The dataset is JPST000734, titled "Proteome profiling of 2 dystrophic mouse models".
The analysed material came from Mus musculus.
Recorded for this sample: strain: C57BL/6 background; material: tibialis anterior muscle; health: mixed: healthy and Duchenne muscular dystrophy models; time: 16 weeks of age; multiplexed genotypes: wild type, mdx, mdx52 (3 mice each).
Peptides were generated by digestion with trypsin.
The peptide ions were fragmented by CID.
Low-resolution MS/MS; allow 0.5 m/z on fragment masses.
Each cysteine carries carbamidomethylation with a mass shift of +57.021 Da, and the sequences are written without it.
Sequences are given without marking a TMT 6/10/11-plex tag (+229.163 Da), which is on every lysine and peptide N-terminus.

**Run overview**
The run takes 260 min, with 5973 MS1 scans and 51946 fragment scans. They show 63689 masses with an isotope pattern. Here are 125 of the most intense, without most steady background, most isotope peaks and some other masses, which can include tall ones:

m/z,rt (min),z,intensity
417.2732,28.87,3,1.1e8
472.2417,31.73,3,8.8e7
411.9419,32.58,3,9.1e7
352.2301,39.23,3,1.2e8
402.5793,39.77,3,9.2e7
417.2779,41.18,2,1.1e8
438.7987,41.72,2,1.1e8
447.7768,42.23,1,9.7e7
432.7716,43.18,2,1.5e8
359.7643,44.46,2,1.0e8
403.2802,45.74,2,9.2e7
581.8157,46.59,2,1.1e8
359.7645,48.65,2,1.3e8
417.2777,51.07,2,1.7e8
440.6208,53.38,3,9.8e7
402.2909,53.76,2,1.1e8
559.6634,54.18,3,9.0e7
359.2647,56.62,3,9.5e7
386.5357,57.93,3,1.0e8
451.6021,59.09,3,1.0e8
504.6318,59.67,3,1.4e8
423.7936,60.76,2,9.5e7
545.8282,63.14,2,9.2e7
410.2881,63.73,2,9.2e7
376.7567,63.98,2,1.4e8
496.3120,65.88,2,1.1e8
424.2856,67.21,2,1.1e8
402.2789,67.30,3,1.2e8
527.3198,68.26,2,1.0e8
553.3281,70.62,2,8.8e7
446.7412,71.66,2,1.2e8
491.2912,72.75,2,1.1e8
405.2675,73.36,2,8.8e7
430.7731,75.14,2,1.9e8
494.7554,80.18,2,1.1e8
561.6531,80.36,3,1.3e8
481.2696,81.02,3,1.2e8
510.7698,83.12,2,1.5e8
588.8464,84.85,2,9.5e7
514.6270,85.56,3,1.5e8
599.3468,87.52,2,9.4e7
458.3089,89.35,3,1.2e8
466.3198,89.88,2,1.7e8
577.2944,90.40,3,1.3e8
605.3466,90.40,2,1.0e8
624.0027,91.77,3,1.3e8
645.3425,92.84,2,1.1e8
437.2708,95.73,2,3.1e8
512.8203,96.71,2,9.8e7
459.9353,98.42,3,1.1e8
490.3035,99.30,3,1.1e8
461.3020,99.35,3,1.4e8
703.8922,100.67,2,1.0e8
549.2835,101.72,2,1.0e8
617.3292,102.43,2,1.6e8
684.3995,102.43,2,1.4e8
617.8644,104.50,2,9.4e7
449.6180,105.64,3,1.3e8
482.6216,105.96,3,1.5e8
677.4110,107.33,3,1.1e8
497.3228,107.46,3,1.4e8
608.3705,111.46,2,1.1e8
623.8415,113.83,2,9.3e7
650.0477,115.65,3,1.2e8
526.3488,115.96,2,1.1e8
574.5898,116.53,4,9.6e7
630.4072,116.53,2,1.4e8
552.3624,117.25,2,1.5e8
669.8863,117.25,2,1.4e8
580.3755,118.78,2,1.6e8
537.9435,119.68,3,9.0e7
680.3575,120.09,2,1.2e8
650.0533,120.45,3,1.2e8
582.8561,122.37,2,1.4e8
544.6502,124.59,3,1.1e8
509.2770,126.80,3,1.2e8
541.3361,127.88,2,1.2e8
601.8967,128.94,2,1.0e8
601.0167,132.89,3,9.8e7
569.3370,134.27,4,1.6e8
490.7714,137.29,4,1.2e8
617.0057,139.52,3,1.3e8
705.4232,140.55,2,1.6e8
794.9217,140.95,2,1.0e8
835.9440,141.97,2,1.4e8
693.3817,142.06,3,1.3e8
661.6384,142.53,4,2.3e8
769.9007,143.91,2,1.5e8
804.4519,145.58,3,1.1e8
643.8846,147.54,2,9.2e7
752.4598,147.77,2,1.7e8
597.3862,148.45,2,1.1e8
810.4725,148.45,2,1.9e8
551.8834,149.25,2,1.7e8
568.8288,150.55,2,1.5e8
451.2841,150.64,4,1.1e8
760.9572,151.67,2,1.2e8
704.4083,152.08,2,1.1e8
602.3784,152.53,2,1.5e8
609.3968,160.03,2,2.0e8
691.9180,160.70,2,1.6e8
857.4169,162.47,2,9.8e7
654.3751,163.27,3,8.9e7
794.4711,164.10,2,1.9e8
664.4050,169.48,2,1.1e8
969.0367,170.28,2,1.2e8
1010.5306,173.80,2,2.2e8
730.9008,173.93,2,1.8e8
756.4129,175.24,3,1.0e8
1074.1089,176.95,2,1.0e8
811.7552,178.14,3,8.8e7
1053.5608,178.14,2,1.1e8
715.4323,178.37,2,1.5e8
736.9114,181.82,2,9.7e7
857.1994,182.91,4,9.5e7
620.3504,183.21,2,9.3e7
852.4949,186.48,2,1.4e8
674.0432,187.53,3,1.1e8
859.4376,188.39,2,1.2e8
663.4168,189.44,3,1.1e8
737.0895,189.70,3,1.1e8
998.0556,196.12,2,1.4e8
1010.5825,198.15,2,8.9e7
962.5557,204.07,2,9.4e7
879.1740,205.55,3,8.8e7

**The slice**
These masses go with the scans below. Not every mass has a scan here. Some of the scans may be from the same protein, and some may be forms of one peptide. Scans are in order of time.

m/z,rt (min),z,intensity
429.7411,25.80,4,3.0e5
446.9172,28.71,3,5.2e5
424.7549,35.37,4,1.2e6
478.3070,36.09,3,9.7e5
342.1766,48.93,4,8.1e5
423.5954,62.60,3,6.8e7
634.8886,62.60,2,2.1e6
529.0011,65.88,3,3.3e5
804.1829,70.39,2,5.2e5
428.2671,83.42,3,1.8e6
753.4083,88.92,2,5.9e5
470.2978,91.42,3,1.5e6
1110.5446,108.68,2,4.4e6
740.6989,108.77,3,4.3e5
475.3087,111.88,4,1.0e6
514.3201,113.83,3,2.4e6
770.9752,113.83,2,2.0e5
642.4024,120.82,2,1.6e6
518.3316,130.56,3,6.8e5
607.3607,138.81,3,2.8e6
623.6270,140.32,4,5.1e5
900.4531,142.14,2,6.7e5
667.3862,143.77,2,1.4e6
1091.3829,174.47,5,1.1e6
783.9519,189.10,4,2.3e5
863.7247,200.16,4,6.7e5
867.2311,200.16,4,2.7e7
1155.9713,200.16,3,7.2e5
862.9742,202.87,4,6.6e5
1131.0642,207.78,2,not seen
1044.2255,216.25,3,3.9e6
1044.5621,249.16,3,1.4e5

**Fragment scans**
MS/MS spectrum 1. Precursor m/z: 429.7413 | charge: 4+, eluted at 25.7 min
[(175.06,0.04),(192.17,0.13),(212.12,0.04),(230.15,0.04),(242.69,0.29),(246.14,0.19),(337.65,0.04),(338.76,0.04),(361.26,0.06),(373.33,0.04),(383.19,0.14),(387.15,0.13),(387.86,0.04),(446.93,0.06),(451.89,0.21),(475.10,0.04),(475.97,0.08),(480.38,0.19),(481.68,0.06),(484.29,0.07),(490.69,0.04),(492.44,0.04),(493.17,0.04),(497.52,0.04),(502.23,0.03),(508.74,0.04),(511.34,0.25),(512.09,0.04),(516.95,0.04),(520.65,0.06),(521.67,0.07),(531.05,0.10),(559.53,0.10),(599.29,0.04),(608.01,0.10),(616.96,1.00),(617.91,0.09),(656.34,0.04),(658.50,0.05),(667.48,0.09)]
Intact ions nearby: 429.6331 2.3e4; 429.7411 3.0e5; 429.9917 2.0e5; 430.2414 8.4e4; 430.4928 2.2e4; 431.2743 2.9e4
Annotated peaks: y1+ 175.06, y3++ 192.17, y4++ 242.69, y2+ 246.14, y3+ 383.19, b3++ 387.15, b4++ 451.89, b5++ 480.38, y4+ 484.29, b6++ 531.05, b7++ 559.53, y5+ 599.29, b8-H2O++ 608.01, b8++ 616.96, b9++ 667.48
Peptide: SKVEGTGDTHAR - confident, 99%
From: Synemin (Synm, Q70IV5)

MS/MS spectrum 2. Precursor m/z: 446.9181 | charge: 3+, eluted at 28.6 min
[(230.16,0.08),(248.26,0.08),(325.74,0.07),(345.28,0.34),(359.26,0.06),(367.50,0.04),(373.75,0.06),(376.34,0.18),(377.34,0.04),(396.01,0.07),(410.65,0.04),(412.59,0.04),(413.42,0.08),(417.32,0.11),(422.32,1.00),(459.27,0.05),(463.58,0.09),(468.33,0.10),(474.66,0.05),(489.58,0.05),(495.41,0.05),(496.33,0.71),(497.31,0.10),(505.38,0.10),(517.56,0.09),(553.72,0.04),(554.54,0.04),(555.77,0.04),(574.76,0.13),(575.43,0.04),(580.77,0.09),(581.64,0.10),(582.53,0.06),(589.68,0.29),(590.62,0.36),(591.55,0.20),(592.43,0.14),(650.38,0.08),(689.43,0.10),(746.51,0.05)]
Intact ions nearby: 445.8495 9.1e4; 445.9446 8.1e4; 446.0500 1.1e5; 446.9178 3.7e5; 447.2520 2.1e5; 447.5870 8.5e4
Annotated peaks: b4++ 325.74, y4++ 345.28, y5++ 373.75, y1+ 376.34, y1+ M+1 377.34, y6++ 422.32, a2+ 468.33, b2+ 496.33, b2+ M+1 497.31, y2+ 505.38, y3+ 592.43, b4+ 650.38, y4+ 689.43, y5+ 746.51
Peptide: EHPGPSEK - confident, 99%
From: Triadin (Trdn, E9Q9K5)

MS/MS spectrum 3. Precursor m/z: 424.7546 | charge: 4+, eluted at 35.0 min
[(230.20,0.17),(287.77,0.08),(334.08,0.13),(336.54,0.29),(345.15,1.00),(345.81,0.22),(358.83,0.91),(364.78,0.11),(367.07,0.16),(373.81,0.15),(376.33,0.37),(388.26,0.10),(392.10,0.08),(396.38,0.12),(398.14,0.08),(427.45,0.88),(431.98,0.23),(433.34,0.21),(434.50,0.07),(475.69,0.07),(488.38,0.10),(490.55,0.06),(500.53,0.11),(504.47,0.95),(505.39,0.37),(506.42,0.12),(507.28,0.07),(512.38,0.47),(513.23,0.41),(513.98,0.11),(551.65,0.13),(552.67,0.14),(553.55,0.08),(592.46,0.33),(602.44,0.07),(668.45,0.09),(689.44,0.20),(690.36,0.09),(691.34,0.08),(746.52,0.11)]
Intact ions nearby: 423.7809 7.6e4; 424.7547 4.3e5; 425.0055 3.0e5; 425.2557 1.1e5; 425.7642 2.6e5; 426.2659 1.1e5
Against scan 2, the neutral mass is about 357.26 Da heavier. Recurring here: scan 2's y1+, y2+, y3+, y4+, y4++, y5+ and y5++. Moved by the same mass, divided by the ion's charge: that scan's b4++ to 504.47 (b5++ here).
Annotated peaks: y4++ 345.15, b2++ 358.83, y5++ 373.81, y1+ 376.33, b3++ 427.45, y2-NH3+ 488.38, b5++ 504.47, y2+ 505.39, y2+ M+1 506.42, y3+ 592.46, y4+ 689.44, y4+ M+1 690.36, y5+ 746.52
Peptide: KEHPGPSEK - confident, 99%
From: Triadin (Trdn, E9Q9K5)

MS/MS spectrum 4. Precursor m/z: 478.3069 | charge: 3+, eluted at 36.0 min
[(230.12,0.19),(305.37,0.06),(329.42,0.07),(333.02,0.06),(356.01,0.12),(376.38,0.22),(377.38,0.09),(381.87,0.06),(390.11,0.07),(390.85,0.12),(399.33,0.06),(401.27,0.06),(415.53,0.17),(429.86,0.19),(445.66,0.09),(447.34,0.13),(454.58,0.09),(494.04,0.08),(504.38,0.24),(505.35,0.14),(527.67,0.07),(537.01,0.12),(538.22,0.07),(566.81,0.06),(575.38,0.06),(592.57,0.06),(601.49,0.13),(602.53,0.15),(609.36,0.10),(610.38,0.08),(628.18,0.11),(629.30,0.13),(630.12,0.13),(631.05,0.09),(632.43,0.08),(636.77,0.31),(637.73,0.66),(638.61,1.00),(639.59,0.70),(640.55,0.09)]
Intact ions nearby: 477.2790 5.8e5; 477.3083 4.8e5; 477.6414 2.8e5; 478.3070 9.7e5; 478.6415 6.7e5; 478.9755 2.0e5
Annotated peaks: y1+ 376.38, b4++ 429.86, y2+ 447.34, b5++ 494.04, y6++ 566.81, y3+ 575.38
Peptide: AKAEQAK - probable, 90%
From: Triadin (Trdn, E9Q9K5)

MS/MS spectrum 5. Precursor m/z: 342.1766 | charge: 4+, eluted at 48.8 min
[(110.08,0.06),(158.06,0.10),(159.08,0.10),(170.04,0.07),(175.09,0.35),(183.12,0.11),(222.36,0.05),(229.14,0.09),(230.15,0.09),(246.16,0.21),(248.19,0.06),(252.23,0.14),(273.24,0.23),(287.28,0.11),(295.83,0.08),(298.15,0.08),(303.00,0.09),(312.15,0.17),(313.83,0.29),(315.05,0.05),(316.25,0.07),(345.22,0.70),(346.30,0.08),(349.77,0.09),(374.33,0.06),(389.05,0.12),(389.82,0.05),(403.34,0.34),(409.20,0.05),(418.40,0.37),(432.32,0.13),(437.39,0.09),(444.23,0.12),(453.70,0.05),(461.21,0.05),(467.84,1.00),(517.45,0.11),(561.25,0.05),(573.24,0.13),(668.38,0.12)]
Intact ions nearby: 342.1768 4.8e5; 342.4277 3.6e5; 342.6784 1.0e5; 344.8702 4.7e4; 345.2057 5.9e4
Annotated peaks: imm. H 110.08, imm. W 159.08, y1+ 175.09, y2-NH3+ 229.14, y2+ 246.16, y3-NH3+ 316.25, b1+ 345.22, y6++ 349.77, b4++ 403.34, y7-H2O++ 409.20, y7++ 418.40, y4+ 432.32, b5++ 467.84, b6++ 517.45, b3+ 668.38
Peptide: DWHHEVSAR - confident, 99%
From: PDZ and LIM domain 5 (Pdlim5, Q9CRA2)

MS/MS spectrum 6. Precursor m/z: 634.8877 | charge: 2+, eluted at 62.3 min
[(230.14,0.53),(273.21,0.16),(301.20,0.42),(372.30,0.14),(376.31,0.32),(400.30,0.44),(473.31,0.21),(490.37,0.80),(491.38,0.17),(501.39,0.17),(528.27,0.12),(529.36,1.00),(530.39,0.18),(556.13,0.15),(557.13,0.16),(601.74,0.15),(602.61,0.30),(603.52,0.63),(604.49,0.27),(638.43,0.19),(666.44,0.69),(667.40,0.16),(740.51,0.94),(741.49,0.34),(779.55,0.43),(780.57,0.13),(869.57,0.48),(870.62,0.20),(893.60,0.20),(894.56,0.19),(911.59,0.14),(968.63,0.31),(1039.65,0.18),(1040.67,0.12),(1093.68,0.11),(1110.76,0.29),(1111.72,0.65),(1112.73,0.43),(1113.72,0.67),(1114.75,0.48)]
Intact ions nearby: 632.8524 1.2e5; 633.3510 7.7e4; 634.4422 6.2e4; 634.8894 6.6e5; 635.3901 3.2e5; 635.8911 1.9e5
Annotated peaks: a1+ 273.21, b1+ 301.20, a2+ 372.30, y1+ 376.31, b2+ 400.30, y2-NH3+ 473.31, y2+ 490.37, y2+ M+1 491.38, a3+ 501.39, b3+ 529.36, b3+ M+1 530.39, y3+ 603.52, y3+ M+1 604.49, a4+ 638.43, b4+ 666.44, b4+ M+1 667.40, y4+ 740.51, y4+ M+1 741.49, b5+ 779.55, b5+ M+1 780.57, y5+ 869.57, y5+ M+1 870.62, b6+ 893.60, y6+ 968.63
Peptide: AVEHINK - confident, 99%
From: Beta-enolase (Eno3, P21550) (or a close relative)

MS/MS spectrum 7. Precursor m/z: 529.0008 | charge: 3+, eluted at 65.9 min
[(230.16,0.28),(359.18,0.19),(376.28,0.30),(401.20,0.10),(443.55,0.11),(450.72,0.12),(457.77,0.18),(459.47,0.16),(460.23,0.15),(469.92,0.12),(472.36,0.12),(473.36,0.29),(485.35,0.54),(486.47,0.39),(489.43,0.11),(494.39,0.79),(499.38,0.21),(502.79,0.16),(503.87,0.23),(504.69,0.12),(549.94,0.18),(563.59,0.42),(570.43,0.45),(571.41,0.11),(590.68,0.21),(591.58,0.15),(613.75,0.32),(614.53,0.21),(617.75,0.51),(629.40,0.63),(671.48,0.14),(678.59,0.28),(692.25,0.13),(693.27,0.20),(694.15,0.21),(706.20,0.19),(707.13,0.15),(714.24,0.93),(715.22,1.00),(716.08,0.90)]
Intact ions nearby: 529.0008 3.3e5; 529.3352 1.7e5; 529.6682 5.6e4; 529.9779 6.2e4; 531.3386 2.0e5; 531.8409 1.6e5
Annotated peaks: b1+ 359.18, y1+ 376.28, b4++ 457.77, y2+ 473.36, y6++ 563.59, y3+ 570.43, y3+ M+1 571.41, y7++ 613.75, y4+ 671.48
Peptide: ETPKTPPK - confident, 99%
From: Triadin (Trdn, E9Q9K5)

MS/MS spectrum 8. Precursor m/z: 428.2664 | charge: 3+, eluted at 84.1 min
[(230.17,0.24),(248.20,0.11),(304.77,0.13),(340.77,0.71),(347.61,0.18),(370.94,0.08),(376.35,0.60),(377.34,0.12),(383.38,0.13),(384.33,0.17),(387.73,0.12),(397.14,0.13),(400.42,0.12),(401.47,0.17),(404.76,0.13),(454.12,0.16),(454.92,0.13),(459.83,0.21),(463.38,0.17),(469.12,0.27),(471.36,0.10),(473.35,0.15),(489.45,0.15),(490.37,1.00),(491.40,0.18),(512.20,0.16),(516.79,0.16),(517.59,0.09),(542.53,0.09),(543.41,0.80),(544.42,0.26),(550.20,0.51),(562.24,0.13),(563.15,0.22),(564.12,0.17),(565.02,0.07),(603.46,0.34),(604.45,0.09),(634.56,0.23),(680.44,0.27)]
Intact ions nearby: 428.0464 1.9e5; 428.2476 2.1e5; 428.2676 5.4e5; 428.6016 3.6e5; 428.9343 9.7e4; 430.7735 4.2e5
Compared with scan 6, the neutral mass is about 14.02 Da heavier. The peaks in common include scan 6's b2+, y1+, y2+ and y3+. Moved by the same mass: that scan's b3+ to 543.41, b4+ to 680.44.
Annotated peaks: b4++ 340.77, y4++ 370.94, y1+ 376.35, y1+ M+1 377.34, b2+ 400.42, y2-NH3+ 473.35, y2+ 490.37, y2+ M+1 491.40, b3+ 543.41, b3+ M+1 544.42, y3+ 603.46, y3+ M+1 604.45, b4+ 680.44
Peptide: AVE(me)HINK - probable, 90%
From: Beta-enolase (Eno3, P21550) (or a close relative)

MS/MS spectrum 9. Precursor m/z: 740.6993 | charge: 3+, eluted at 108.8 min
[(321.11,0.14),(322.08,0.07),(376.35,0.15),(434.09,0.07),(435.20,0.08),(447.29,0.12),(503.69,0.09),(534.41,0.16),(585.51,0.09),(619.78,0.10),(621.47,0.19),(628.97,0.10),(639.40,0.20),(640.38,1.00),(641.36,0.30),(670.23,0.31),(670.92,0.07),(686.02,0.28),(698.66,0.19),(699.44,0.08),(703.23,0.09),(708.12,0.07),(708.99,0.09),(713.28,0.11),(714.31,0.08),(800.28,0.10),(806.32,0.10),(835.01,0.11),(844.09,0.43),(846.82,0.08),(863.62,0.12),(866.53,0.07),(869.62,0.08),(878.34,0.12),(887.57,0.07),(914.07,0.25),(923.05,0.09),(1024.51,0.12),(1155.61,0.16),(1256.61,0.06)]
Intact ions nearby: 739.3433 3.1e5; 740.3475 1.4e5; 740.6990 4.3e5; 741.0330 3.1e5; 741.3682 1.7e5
Annotated peaks: y1+ 376.35, y2+ 447.29, y3+ 534.41, b10-H2O++ 619.78, y4+ 621.47, b10++ 628.97, b11-H2O++ 670.23, b12++ 708.12, b14++ 800.28, b15-H2O++ 835.01, b15++ 844.09, y7+ 863.62, b6+ 866.53, b16++ 887.57, b17-H2O++ 914.07, b17++ 923.05, b8+ 1024.51, b9+ 1155.61, b10+ 1256.61
Peptide: ADSAEYSAMTTGGQSSAK - confident, 99%
From: Myosin-binding protein C, slow-type (Mybpc1, Q6P6L5)

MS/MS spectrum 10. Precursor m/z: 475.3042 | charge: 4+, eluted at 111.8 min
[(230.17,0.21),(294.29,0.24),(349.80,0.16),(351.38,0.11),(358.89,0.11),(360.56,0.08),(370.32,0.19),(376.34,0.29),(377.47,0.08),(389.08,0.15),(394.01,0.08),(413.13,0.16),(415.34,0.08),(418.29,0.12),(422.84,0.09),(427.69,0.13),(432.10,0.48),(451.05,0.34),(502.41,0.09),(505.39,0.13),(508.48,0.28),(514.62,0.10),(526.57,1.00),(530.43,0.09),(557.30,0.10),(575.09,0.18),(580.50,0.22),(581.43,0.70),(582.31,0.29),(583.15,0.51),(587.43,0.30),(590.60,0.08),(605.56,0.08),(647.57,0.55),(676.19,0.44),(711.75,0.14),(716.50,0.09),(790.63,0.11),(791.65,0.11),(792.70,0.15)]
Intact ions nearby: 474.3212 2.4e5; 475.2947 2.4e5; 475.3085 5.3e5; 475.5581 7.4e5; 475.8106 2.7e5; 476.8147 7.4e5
Annotated peaks: y1+ 376.34, y1+ M+1 377.47, b7+++ 432.10, b8+++ 451.05, b5++ 526.57, y3-H2O+ 530.43, b6++ 583.15, b1+ 587.43, y4+ 605.56, b7++ 647.57, b8++ 676.19, b9++ 711.75
Peptide: KHTLIIEGATK - confident, 99%
From: Myosin-binding protein C, slow-type (Mybpc1, Q6P6L5)

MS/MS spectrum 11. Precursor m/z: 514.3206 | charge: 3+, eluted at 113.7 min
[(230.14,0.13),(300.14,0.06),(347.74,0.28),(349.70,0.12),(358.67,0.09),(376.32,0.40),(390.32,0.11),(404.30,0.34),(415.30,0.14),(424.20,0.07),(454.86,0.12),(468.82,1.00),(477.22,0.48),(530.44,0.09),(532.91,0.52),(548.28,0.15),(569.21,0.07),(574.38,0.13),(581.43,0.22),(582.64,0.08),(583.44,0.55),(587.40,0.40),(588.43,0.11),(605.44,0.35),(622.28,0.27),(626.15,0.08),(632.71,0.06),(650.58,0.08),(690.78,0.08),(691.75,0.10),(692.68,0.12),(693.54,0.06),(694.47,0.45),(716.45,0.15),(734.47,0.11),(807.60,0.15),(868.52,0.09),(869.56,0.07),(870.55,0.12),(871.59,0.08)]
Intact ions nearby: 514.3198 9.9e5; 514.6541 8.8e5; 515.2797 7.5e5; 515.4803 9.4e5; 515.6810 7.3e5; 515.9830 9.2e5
Compared with scan 10, the neutral mass is about 357.25 Da lighter. Shared peaks include that scan's y1+ and y4+. Moved by the same mass, divided by the ion's charge: scan 10's b5++ to 347.74 (b4++ here), b6++ to 404.30 (b5++ here), b7++ to 468.82 (b6++ here), b9++ to 532.91 (b8++ here).
Annotated peaks: b4++ 347.74, y1+ 376.32, b5++ 404.30, y6-H2O++ 415.30, y6++ 424.20, b6++ 468.82, y2+ 477.22, y3-H2O+ 530.44, b8++ 532.91, y3+ 548.28, b9-H2O++ 574.38, b3+ 581.43, b9++ 583.44, y4-H2O+ or y9++ 587.40, y4+ 605.44, b4+ 694.47, y5-H2O+ 716.45, y5+ 734.47, b5+ 807.60
Peptide: HTLIIEGATK - confident, 99%
From: Myosin-binding protein C, slow-type (Mybpc1, Q6P6L5)

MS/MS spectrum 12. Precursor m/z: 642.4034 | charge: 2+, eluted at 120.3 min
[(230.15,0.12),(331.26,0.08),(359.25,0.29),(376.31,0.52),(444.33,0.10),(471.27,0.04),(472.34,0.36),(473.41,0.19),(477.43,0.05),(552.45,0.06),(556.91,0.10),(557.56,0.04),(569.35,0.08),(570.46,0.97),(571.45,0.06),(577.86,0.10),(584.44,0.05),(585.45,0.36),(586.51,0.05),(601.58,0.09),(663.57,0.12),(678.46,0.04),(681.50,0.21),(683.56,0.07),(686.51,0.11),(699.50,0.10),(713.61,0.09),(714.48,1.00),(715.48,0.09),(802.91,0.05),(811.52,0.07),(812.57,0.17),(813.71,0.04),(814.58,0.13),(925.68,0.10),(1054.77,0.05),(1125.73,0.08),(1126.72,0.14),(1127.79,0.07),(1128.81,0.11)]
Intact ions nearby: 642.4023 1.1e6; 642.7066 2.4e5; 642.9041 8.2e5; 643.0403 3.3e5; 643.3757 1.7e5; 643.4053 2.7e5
Annotated peaks: a1+ 331.26, b1+ 359.25, y1+ 376.31, a2+ 444.33, b2+ 472.34, y2+ 473.41, y3-H2O+ 552.45, a3+ 557.56, y3+ 570.46, y3+ M+1 571.45, b3+ 585.45, b3+ M+1 586.51, y4-H2O+ 681.50, a4+ 686.51, y4+ 699.50, b4+ 714.48, b4+ M+1 715.48, b5+ 811.52, y5+ 812.57, y5+ M+1 813.71, y6+ 925.68
Peptide: EIIEPPK - confident, 99%
From: Myosin-binding protein C, slow-type (Mybpc1, Q6P6L5)

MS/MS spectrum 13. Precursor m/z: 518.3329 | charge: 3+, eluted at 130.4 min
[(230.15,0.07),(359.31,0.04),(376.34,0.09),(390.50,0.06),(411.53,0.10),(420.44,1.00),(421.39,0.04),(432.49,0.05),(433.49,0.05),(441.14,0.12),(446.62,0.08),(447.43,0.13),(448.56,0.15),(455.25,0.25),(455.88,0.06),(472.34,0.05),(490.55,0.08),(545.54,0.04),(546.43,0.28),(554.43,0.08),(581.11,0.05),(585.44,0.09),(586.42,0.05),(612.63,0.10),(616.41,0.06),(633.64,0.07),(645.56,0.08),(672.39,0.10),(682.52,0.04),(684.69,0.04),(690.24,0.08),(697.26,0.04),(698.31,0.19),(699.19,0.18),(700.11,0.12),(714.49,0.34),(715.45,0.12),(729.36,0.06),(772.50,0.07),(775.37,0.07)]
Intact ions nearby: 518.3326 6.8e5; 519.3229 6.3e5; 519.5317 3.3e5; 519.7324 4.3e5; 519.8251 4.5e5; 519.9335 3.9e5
Compared with scan 12, the neutral mass is about 269.18 Da heavier. Shared peaks include that scan's b1+, b2+, b3+ and b4+. Shifted by that mass: that scan's y1+ to 645.56 (y3+ here).
Annotated peaks: b1+ 359.31, y5++ 420.44, b6++ or b2-NH3+ 455.25, b2+ 472.34, b3+ 585.44, b7++ 633.64, y3+ 645.56, b8++ 690.24, b4+ 714.49, b4+ M+1 715.45
Peptide: EIIEPPKIR - confident, 99%
From: Myosin-binding protein C, slow-type (Mybpc1, Q6P6L5)

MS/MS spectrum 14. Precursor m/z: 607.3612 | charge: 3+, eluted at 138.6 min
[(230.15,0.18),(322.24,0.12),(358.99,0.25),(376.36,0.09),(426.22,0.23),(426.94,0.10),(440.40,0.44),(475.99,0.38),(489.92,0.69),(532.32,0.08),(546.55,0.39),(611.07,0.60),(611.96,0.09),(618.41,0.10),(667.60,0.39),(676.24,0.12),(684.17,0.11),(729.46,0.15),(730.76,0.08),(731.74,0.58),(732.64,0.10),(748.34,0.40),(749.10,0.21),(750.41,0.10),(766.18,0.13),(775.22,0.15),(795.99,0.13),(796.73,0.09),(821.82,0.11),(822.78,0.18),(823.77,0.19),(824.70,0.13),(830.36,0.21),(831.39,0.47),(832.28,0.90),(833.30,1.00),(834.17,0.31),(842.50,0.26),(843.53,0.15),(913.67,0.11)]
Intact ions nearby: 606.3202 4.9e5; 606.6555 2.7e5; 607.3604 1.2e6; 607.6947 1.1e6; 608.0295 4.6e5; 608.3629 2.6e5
Annotated peaks: b3++ 440.40, b4++ 489.92, b5++ 546.55, b6++ 611.07, b7++ 667.60, y6+ 729.46, y10++ or b8++ 731.74, b9++ 775.22, b10++ 823.77, y7+ 842.50, y7+ M+1 843.53
Peptide: EKYVLELQSPR - confident, 99%
From: Isoform 2 of PDZ and LIM domain protein 7 (Pdlim7, Q3TJD7-2)

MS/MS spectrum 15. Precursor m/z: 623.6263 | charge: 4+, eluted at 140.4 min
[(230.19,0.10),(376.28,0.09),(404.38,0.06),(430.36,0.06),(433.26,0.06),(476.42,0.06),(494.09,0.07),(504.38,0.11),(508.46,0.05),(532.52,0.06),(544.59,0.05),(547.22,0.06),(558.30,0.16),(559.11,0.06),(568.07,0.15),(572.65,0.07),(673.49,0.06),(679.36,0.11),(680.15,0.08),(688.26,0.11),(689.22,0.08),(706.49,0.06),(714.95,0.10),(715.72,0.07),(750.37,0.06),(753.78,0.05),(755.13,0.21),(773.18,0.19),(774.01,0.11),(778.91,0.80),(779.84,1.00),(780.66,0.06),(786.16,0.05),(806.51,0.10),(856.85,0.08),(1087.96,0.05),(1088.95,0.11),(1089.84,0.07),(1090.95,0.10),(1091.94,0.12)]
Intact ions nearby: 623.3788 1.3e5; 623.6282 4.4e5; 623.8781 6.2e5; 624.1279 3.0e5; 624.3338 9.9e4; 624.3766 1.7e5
Annotated peaks: y1+ 376.28, b2+ 430.36, b5++ 494.09, y6++ 532.52, b3+ 558.30, b3+ M+1 559.11, y7++ 568.07, b8++ 679.36, y13+++ 688.26, b9++ 714.95, b10++ 750.37, y10++ 753.78, b11++ 786.16
Peptide: AEQAKEEIAAASTKK - confident, 99%
From: Triadin (Trdn, E9Q9K5)

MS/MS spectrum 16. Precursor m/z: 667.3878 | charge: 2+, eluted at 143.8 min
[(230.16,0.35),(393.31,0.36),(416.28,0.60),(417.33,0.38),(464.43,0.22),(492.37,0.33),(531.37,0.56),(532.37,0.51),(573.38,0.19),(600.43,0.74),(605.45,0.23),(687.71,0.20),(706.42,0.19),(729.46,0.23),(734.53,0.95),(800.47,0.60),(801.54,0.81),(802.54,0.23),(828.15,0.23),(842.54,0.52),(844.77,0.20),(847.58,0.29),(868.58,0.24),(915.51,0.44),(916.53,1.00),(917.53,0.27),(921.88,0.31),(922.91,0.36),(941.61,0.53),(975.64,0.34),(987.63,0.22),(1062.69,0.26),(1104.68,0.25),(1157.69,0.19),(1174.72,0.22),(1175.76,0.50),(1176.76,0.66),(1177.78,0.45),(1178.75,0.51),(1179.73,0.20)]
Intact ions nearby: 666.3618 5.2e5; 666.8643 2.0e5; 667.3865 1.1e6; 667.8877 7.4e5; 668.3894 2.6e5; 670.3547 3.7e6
Annotated peaks: b1+ 393.31, a2+ 464.43, b2+ 492.37, y5+ 600.43, b3+ 605.45, y6+ 729.46, b4+ 734.53, y7+ 842.54, b5+ 847.58, y8+ 941.61, b6+ 975.64, b7+ 1062.69
Peptide: YVLELQSPR - confident, 99%
From: Isoform 2 of PDZ and LIM domain protein 7 (Pdlim7, Q3TJD7-2)

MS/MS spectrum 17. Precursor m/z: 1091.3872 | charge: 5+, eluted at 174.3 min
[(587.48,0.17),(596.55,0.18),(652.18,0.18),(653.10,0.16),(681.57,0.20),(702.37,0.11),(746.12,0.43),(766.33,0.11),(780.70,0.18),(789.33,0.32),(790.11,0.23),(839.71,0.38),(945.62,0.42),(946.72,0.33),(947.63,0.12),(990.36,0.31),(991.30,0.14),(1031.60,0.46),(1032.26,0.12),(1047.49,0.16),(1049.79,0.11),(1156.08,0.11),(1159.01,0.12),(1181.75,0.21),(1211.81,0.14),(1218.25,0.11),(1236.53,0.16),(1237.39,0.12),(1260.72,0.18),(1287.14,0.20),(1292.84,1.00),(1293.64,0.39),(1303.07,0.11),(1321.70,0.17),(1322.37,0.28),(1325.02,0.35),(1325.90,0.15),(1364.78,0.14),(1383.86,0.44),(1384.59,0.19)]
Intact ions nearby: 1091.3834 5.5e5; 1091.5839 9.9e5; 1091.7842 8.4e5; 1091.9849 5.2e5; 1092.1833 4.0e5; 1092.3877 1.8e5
Annotated peaks: b1+ 587.48, b6++ 596.55, y8++ 652.18, b8++ 681.57, b2+ or y5-H2O+ 702.37, b9++ 746.12, y10++ 766.33, b3+ or b10++ 789.33, y11++ 839.71, y7+ 945.62, y14++ 990.36, y22+++ 1031.60, b26+++ 1159.01, y28+++ 1236.53, y30+++ 1292.84, y31+++ 1321.70, y32+++ 1364.78, y33+++ 1383.86
Peptide: KDSEWSLGESPAGGEEQDKQNANSQLSTLFVEKPQTGSVK selected as M+1 - likely, 75%
From: a variant or close relative of Myosin-binding protein C, slow-type (Mybpc1, Q6P6L5), if the peptide is right

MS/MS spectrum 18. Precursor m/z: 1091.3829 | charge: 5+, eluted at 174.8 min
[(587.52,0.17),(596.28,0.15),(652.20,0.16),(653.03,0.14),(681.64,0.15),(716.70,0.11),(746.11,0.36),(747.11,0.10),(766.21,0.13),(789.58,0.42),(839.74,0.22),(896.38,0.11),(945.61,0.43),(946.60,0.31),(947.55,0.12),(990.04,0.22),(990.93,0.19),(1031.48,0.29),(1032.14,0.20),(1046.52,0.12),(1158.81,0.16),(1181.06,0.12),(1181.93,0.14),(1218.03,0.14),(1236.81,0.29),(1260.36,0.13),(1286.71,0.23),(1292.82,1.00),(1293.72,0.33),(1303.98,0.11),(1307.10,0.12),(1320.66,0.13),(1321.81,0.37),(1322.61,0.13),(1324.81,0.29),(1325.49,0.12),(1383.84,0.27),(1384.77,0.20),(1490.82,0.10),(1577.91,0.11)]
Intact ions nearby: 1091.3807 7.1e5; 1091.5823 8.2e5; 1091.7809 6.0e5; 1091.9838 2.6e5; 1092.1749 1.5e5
Annotated peaks: b1+ 587.52, y8++ 652.20, b8++ 681.64, y9++ 716.70, b9++ 746.11, y10++ 766.21, b3+ 789.58, y11++ 839.74, y12++ 896.38, y7+ 945.61, y7+ M+1 946.60, y22+++ 1031.48, b26+++ 1158.81, b18++ 1181.06, y29+++ 1260.36, b7-H2O+ or y30-H2O+++ 1286.71, y30+++ 1292.82, y20++ 1303.98, y31+++ 1321.81, y33+++ 1383.84, b9+ 1490.82, b10+ 1577.91
Peptide: KDSEWSLGESPAGGEEQDKQNANSQLSTLFVEKPQTGSVK selected as M+1 - likely, 65%; KDSEWSLGESPAGGEEQDKQN(deam)ANSQLSTLFVEKPQTGSVK - unlikely, 10%; KDSEWSLGESPAGGEEQDKQNAN(deam)SQLSTLFVEKPQTGSVK - unlikely, 5%
From: a variant or close relative of Myosin-binding protein C, slow-type (Mybpc1, Q6P6L5), if the peptide is right

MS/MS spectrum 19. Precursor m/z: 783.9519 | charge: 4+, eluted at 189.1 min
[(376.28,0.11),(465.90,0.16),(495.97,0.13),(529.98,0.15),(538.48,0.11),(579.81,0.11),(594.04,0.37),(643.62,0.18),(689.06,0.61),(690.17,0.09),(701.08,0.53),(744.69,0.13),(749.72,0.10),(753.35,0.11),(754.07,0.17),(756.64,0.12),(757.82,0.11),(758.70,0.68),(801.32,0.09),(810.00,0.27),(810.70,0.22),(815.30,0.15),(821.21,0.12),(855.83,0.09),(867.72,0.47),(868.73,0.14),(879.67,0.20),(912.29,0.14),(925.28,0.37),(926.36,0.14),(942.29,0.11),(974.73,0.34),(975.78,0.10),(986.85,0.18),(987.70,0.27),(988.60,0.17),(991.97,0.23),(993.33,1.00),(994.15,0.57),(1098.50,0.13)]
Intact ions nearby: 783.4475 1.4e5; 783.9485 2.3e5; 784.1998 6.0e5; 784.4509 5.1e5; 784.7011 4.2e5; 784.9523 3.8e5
Annotated peaks: y1+ 376.28, y4++ 495.97, y8++ 689.06, y9++ 753.35, y10++ 810.00, y11++ 867.72, y12++ 925.28, y13++ 974.73
Peptide: VKLEQQVDDLEGSLEQEKK selected as M+1 - unlikely, 30%; VKLEQ(deam)QVDDLEGSLEQEKK - unlikely, 25%; VKLEQQ(deam)VDDLEGSLEQEKK - unlikely, 20%
From: Myosin-7 (Myh7, Q91Z83) (or a close relative), if the peptide is right

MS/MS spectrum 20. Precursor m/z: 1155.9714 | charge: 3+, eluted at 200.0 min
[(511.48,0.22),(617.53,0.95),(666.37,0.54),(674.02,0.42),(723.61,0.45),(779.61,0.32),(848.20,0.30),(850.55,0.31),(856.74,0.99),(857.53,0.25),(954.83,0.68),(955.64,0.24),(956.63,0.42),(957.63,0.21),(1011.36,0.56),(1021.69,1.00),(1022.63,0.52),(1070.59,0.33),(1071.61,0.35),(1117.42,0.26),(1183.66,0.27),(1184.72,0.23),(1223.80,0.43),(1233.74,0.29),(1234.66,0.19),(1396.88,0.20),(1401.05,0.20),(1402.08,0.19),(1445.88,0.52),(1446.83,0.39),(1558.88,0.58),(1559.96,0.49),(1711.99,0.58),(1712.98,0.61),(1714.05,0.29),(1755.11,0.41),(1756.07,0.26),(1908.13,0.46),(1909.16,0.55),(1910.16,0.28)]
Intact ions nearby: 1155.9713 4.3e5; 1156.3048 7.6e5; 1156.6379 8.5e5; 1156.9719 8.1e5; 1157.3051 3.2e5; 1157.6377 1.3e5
Annotated peaks: b8++ 511.48, b10++ 617.53, b4+ 666.37, b11++ 674.02, b12++ 723.61, b5+ 779.61, b6+ 850.55, y15++ 856.74, y17++ 954.83, y8+ 956.63, y8+ M+1 957.63, y18++ 1011.36, b8+ 1021.69, b8+ M+1 1022.63, y9+ 1070.59, y20++ 1117.42, y10+ 1183.66, y10+ M+1 1184.72, b10+ 1233.74, b10+ M+1 1234.66, y12+ 1396.88, y26++ 1401.05, b12+ 1445.88, b12+ M+1 1446.83, b13+ 1558.88, b13+ M+1 1559.96, y15+ 1711.99, y15+ M+1 1712.98, b15+ 1755.11, b15+ M+1 1756.07, y17+ 1908.13, y17+ M+1 1909.16
Peptide: HIADLAGNPDLVLPVPAFNVINGGSHAGNK - probable, 90%
From: Beta-enolase (Eno3, P21550)

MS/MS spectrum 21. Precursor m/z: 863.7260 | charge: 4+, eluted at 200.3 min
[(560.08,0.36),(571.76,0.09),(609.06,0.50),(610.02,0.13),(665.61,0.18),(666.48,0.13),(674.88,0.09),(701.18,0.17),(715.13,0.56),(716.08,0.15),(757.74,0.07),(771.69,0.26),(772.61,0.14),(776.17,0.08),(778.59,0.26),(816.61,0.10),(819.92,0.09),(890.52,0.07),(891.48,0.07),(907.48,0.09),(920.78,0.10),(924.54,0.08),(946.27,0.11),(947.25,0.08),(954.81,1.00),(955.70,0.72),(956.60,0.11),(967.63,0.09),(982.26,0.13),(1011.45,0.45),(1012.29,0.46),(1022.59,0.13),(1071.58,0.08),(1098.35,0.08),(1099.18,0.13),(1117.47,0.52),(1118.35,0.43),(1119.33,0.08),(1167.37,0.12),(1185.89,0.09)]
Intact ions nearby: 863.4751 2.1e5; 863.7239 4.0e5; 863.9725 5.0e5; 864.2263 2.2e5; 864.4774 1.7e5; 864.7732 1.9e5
Annotated peaks: none made
Peptide: not identified

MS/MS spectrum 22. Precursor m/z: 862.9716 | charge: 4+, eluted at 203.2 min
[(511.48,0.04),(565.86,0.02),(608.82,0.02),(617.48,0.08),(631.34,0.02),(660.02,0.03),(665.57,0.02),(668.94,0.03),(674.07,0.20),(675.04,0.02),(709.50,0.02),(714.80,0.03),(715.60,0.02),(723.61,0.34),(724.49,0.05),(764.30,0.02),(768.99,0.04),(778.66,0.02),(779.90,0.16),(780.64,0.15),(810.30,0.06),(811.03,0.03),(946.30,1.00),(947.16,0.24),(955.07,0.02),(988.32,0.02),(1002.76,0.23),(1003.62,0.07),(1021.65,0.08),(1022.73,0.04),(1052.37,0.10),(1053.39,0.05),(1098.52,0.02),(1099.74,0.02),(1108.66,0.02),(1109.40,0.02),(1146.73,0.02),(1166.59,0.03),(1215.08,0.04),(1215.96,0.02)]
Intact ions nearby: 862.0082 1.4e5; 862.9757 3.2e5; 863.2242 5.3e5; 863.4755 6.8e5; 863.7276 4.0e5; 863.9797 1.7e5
Annotated peaks: b8++ 511.48, b10++ 617.48, b11++ 674.07, b12++ 723.61, b13++ 779.90, y17++ 946.30, y18++ 1002.76, b8+ 1021.65, b8+ M+1 1022.73, y19++ 1052.37, y10+ 1166.59
Peptide: HIADLAGNPDLVLPVPAFNVIN(-nh3)GGSHAGNK - unlikely, 15%; HIADLAGNPDLVLPVPAFNVINGGSHAGN(-nh3)K - unlikely, 15%
From: Beta-enolase (Eno3, P21550), if the peptide is right

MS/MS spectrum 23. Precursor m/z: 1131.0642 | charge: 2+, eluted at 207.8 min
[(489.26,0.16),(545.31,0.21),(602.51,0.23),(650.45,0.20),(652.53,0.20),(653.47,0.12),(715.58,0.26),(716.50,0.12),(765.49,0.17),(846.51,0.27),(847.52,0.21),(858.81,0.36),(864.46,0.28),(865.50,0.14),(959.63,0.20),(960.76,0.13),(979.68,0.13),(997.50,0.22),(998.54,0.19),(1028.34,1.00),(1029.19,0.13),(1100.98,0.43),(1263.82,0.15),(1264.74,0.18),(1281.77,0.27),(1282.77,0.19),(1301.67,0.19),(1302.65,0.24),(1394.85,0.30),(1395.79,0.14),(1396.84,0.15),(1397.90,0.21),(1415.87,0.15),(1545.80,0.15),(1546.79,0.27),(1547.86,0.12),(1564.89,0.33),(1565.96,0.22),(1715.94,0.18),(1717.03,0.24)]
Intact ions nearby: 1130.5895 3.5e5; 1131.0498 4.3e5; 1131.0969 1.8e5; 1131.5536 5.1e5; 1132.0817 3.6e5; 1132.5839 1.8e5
Annotated peaks: b2+ 489.26, b3+ 602.51, y3+ 652.53, b4+ 715.58, b4+ M+1 716.50, b5+ 846.51, y5+ 864.46, y5+ M+1 865.50, b6+ 959.63, b6+ M+1 960.76, y6+ 979.68, b8-H2O+ 1264.74, y8+ 1302.65, b9+ 1397.90, y9+ 1415.87, y10+ 1546.79, y10+ M+1 1547.86
Peptide: MQLIMLCYN(deam)PDFEK - likely, 75%
From: Glutathione S-transferase Mu 1 (Gstm1, P10649), if the peptide is right

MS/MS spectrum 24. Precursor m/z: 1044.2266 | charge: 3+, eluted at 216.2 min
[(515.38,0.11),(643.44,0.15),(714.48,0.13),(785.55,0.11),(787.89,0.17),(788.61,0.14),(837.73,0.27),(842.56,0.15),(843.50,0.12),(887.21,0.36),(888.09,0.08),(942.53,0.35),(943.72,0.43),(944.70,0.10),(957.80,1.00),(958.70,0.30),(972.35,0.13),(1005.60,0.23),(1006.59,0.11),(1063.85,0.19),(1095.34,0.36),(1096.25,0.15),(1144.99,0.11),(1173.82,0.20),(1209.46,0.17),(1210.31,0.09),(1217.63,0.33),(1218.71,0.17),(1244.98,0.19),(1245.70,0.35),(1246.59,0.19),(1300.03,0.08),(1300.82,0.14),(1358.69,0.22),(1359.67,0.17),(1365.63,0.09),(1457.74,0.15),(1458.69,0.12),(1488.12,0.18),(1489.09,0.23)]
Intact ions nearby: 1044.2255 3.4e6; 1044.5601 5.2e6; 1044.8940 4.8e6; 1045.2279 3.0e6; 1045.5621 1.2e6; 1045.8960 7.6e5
Annotated peaks: b3+ 515.38, b4+ 643.44, b5+ 714.48, b6+ 785.55, b12++ 837.73, b7+ 842.56, b13++ 887.21, y8+ 942.53, b14++ 943.72, y15++ 957.80, b15++ 972.35, b8+ 1005.60, b8+ M+1 1006.59, y17++ 1063.85, b17++ 1095.34, b18++ or y18++ 1144.99, y19++ 1173.82, y20++ 1209.46, b10+ 1217.63, b10+ M+1 1218.71, y21++ 1244.98, y11+ 1245.70, y11+ M+1 1246.59, y12+ 1358.69, y12+ M+1 1359.67, y23++ 1365.63, y13+ 1457.74, y13+ M+1 1458.69
Peptide: TAIQAAGYPDKVVIGMDVAASEFYR - confident, 99%
From: Beta-enolase (Eno3, P21550)

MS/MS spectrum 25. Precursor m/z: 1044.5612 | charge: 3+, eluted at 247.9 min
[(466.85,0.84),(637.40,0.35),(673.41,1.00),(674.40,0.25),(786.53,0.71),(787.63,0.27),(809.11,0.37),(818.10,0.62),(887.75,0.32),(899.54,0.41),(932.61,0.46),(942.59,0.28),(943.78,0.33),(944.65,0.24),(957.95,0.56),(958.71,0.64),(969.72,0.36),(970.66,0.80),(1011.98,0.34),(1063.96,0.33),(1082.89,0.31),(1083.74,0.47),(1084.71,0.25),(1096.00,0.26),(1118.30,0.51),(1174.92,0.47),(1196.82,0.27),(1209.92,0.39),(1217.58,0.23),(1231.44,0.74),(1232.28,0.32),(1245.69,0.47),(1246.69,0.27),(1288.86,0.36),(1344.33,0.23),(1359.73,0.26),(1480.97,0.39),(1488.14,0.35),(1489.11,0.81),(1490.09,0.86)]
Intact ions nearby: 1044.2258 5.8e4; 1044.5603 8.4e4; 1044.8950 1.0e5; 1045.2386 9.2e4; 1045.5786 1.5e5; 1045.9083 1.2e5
Annotated peaks: none made
Peptide: no peptide assigned

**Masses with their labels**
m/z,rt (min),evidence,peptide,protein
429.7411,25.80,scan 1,SKVEGTGDTHAR,Synm
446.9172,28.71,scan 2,EHPGPSEK,Trdn
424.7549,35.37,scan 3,KEHPGPSEK,Trdn
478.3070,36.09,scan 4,AKAEQAK,Trdn
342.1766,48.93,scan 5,DWHHEVSAR,Pdlim5
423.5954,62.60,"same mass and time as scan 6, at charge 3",AVEHINK,Eno3 (or a close relative)
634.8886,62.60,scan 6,AVEHINK,Eno3 (or a close relative)
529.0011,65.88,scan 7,ETPKTPPK,Trdn
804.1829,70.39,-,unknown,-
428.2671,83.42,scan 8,AVE(me)HINK,Eno3 (or a close relative)
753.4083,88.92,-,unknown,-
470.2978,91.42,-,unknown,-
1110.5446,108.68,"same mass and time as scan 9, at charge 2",ADSAEYSAMTTGGQSSAK,Mybpc1
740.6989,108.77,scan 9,ADSAEYSAMTTGGQSSAK,Mybpc1
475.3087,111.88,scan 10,KHTLIIEGATK,Mybpc1
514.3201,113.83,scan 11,HTLIIEGATK,Mybpc1
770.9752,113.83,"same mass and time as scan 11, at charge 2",HTLIIEGATK,Mybpc1
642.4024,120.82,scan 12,EIIEPPK,Mybpc1
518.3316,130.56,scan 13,EIIEPPKIR,Mybpc1
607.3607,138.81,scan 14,EKYVLELQSPR,Pdlim7
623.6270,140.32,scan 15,AEQAKEEIAAASTKK,Trdn
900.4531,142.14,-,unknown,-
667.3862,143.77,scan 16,YVLELQSPR,Pdlim7
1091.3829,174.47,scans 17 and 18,KDSEWSLGESPAGGEEQDKQNANSQLSTLFVEKPQTGSVK selected as M+1 (uncertain),"a variant or close relative of Mybpc1, if the peptide is right"
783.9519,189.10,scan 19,VKLEQQVDDLEGSLEQEKK selected as M+1 (only a guess),"Myh7 (or a close relative), if the peptide is right"
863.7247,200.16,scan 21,unknown,-
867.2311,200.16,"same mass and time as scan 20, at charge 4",HIADLAGNPDLVLPVPAFNVINGGSHAGNK,Eno3
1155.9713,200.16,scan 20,HIADLAGNPDLVLPVPAFNVINGGSHAGNK,Eno3
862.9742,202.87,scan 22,HIADLAGNPDLVLPVPAFNVIN(-nh3)GGSHAGNK (only a guess),"Eno3, if the peptide is right"
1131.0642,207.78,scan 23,MQLIMLCYN(deam)PDFEK (uncertain),"Gstm1, if the peptide is right"
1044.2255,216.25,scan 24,TAIQAAGYPDKVVIGMDVAASEFYR,Eno3
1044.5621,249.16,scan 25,unknown,-

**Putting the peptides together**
- Scans 2, 3, 4, 7 and 15: 5 peptides of Triadin (Trdn, E9Q9K5). These scans cover residues 239-246, 406-414 and 418-434 of its 693 residues.
- Scans 6, 8, 20 and 24: 3 peptides of Beta-enolase (Eno3, P21550). These scans cover residues 65-71, 133-162 and 229-253 of its 434 residues. 1 of the peptides could also come from a close relative. Scan 22 may belong here too.
- Scans 9, 10, 11, 12 and 13: 5 peptides of Myosin-binding protein C, slow-type (Mybpc1, Q6P6L5). These scans cover residues 398-426 and 815-823 of its 1124 residues. Scans 17 and 18 may belong here too.
- Scans 14 and 16: 2 peptides of Isoform 2 of PDZ and LIM domain protein 7 (Pdlim7, Q3TJD7-2). These scans cover residues 158-168 of its 188 residues.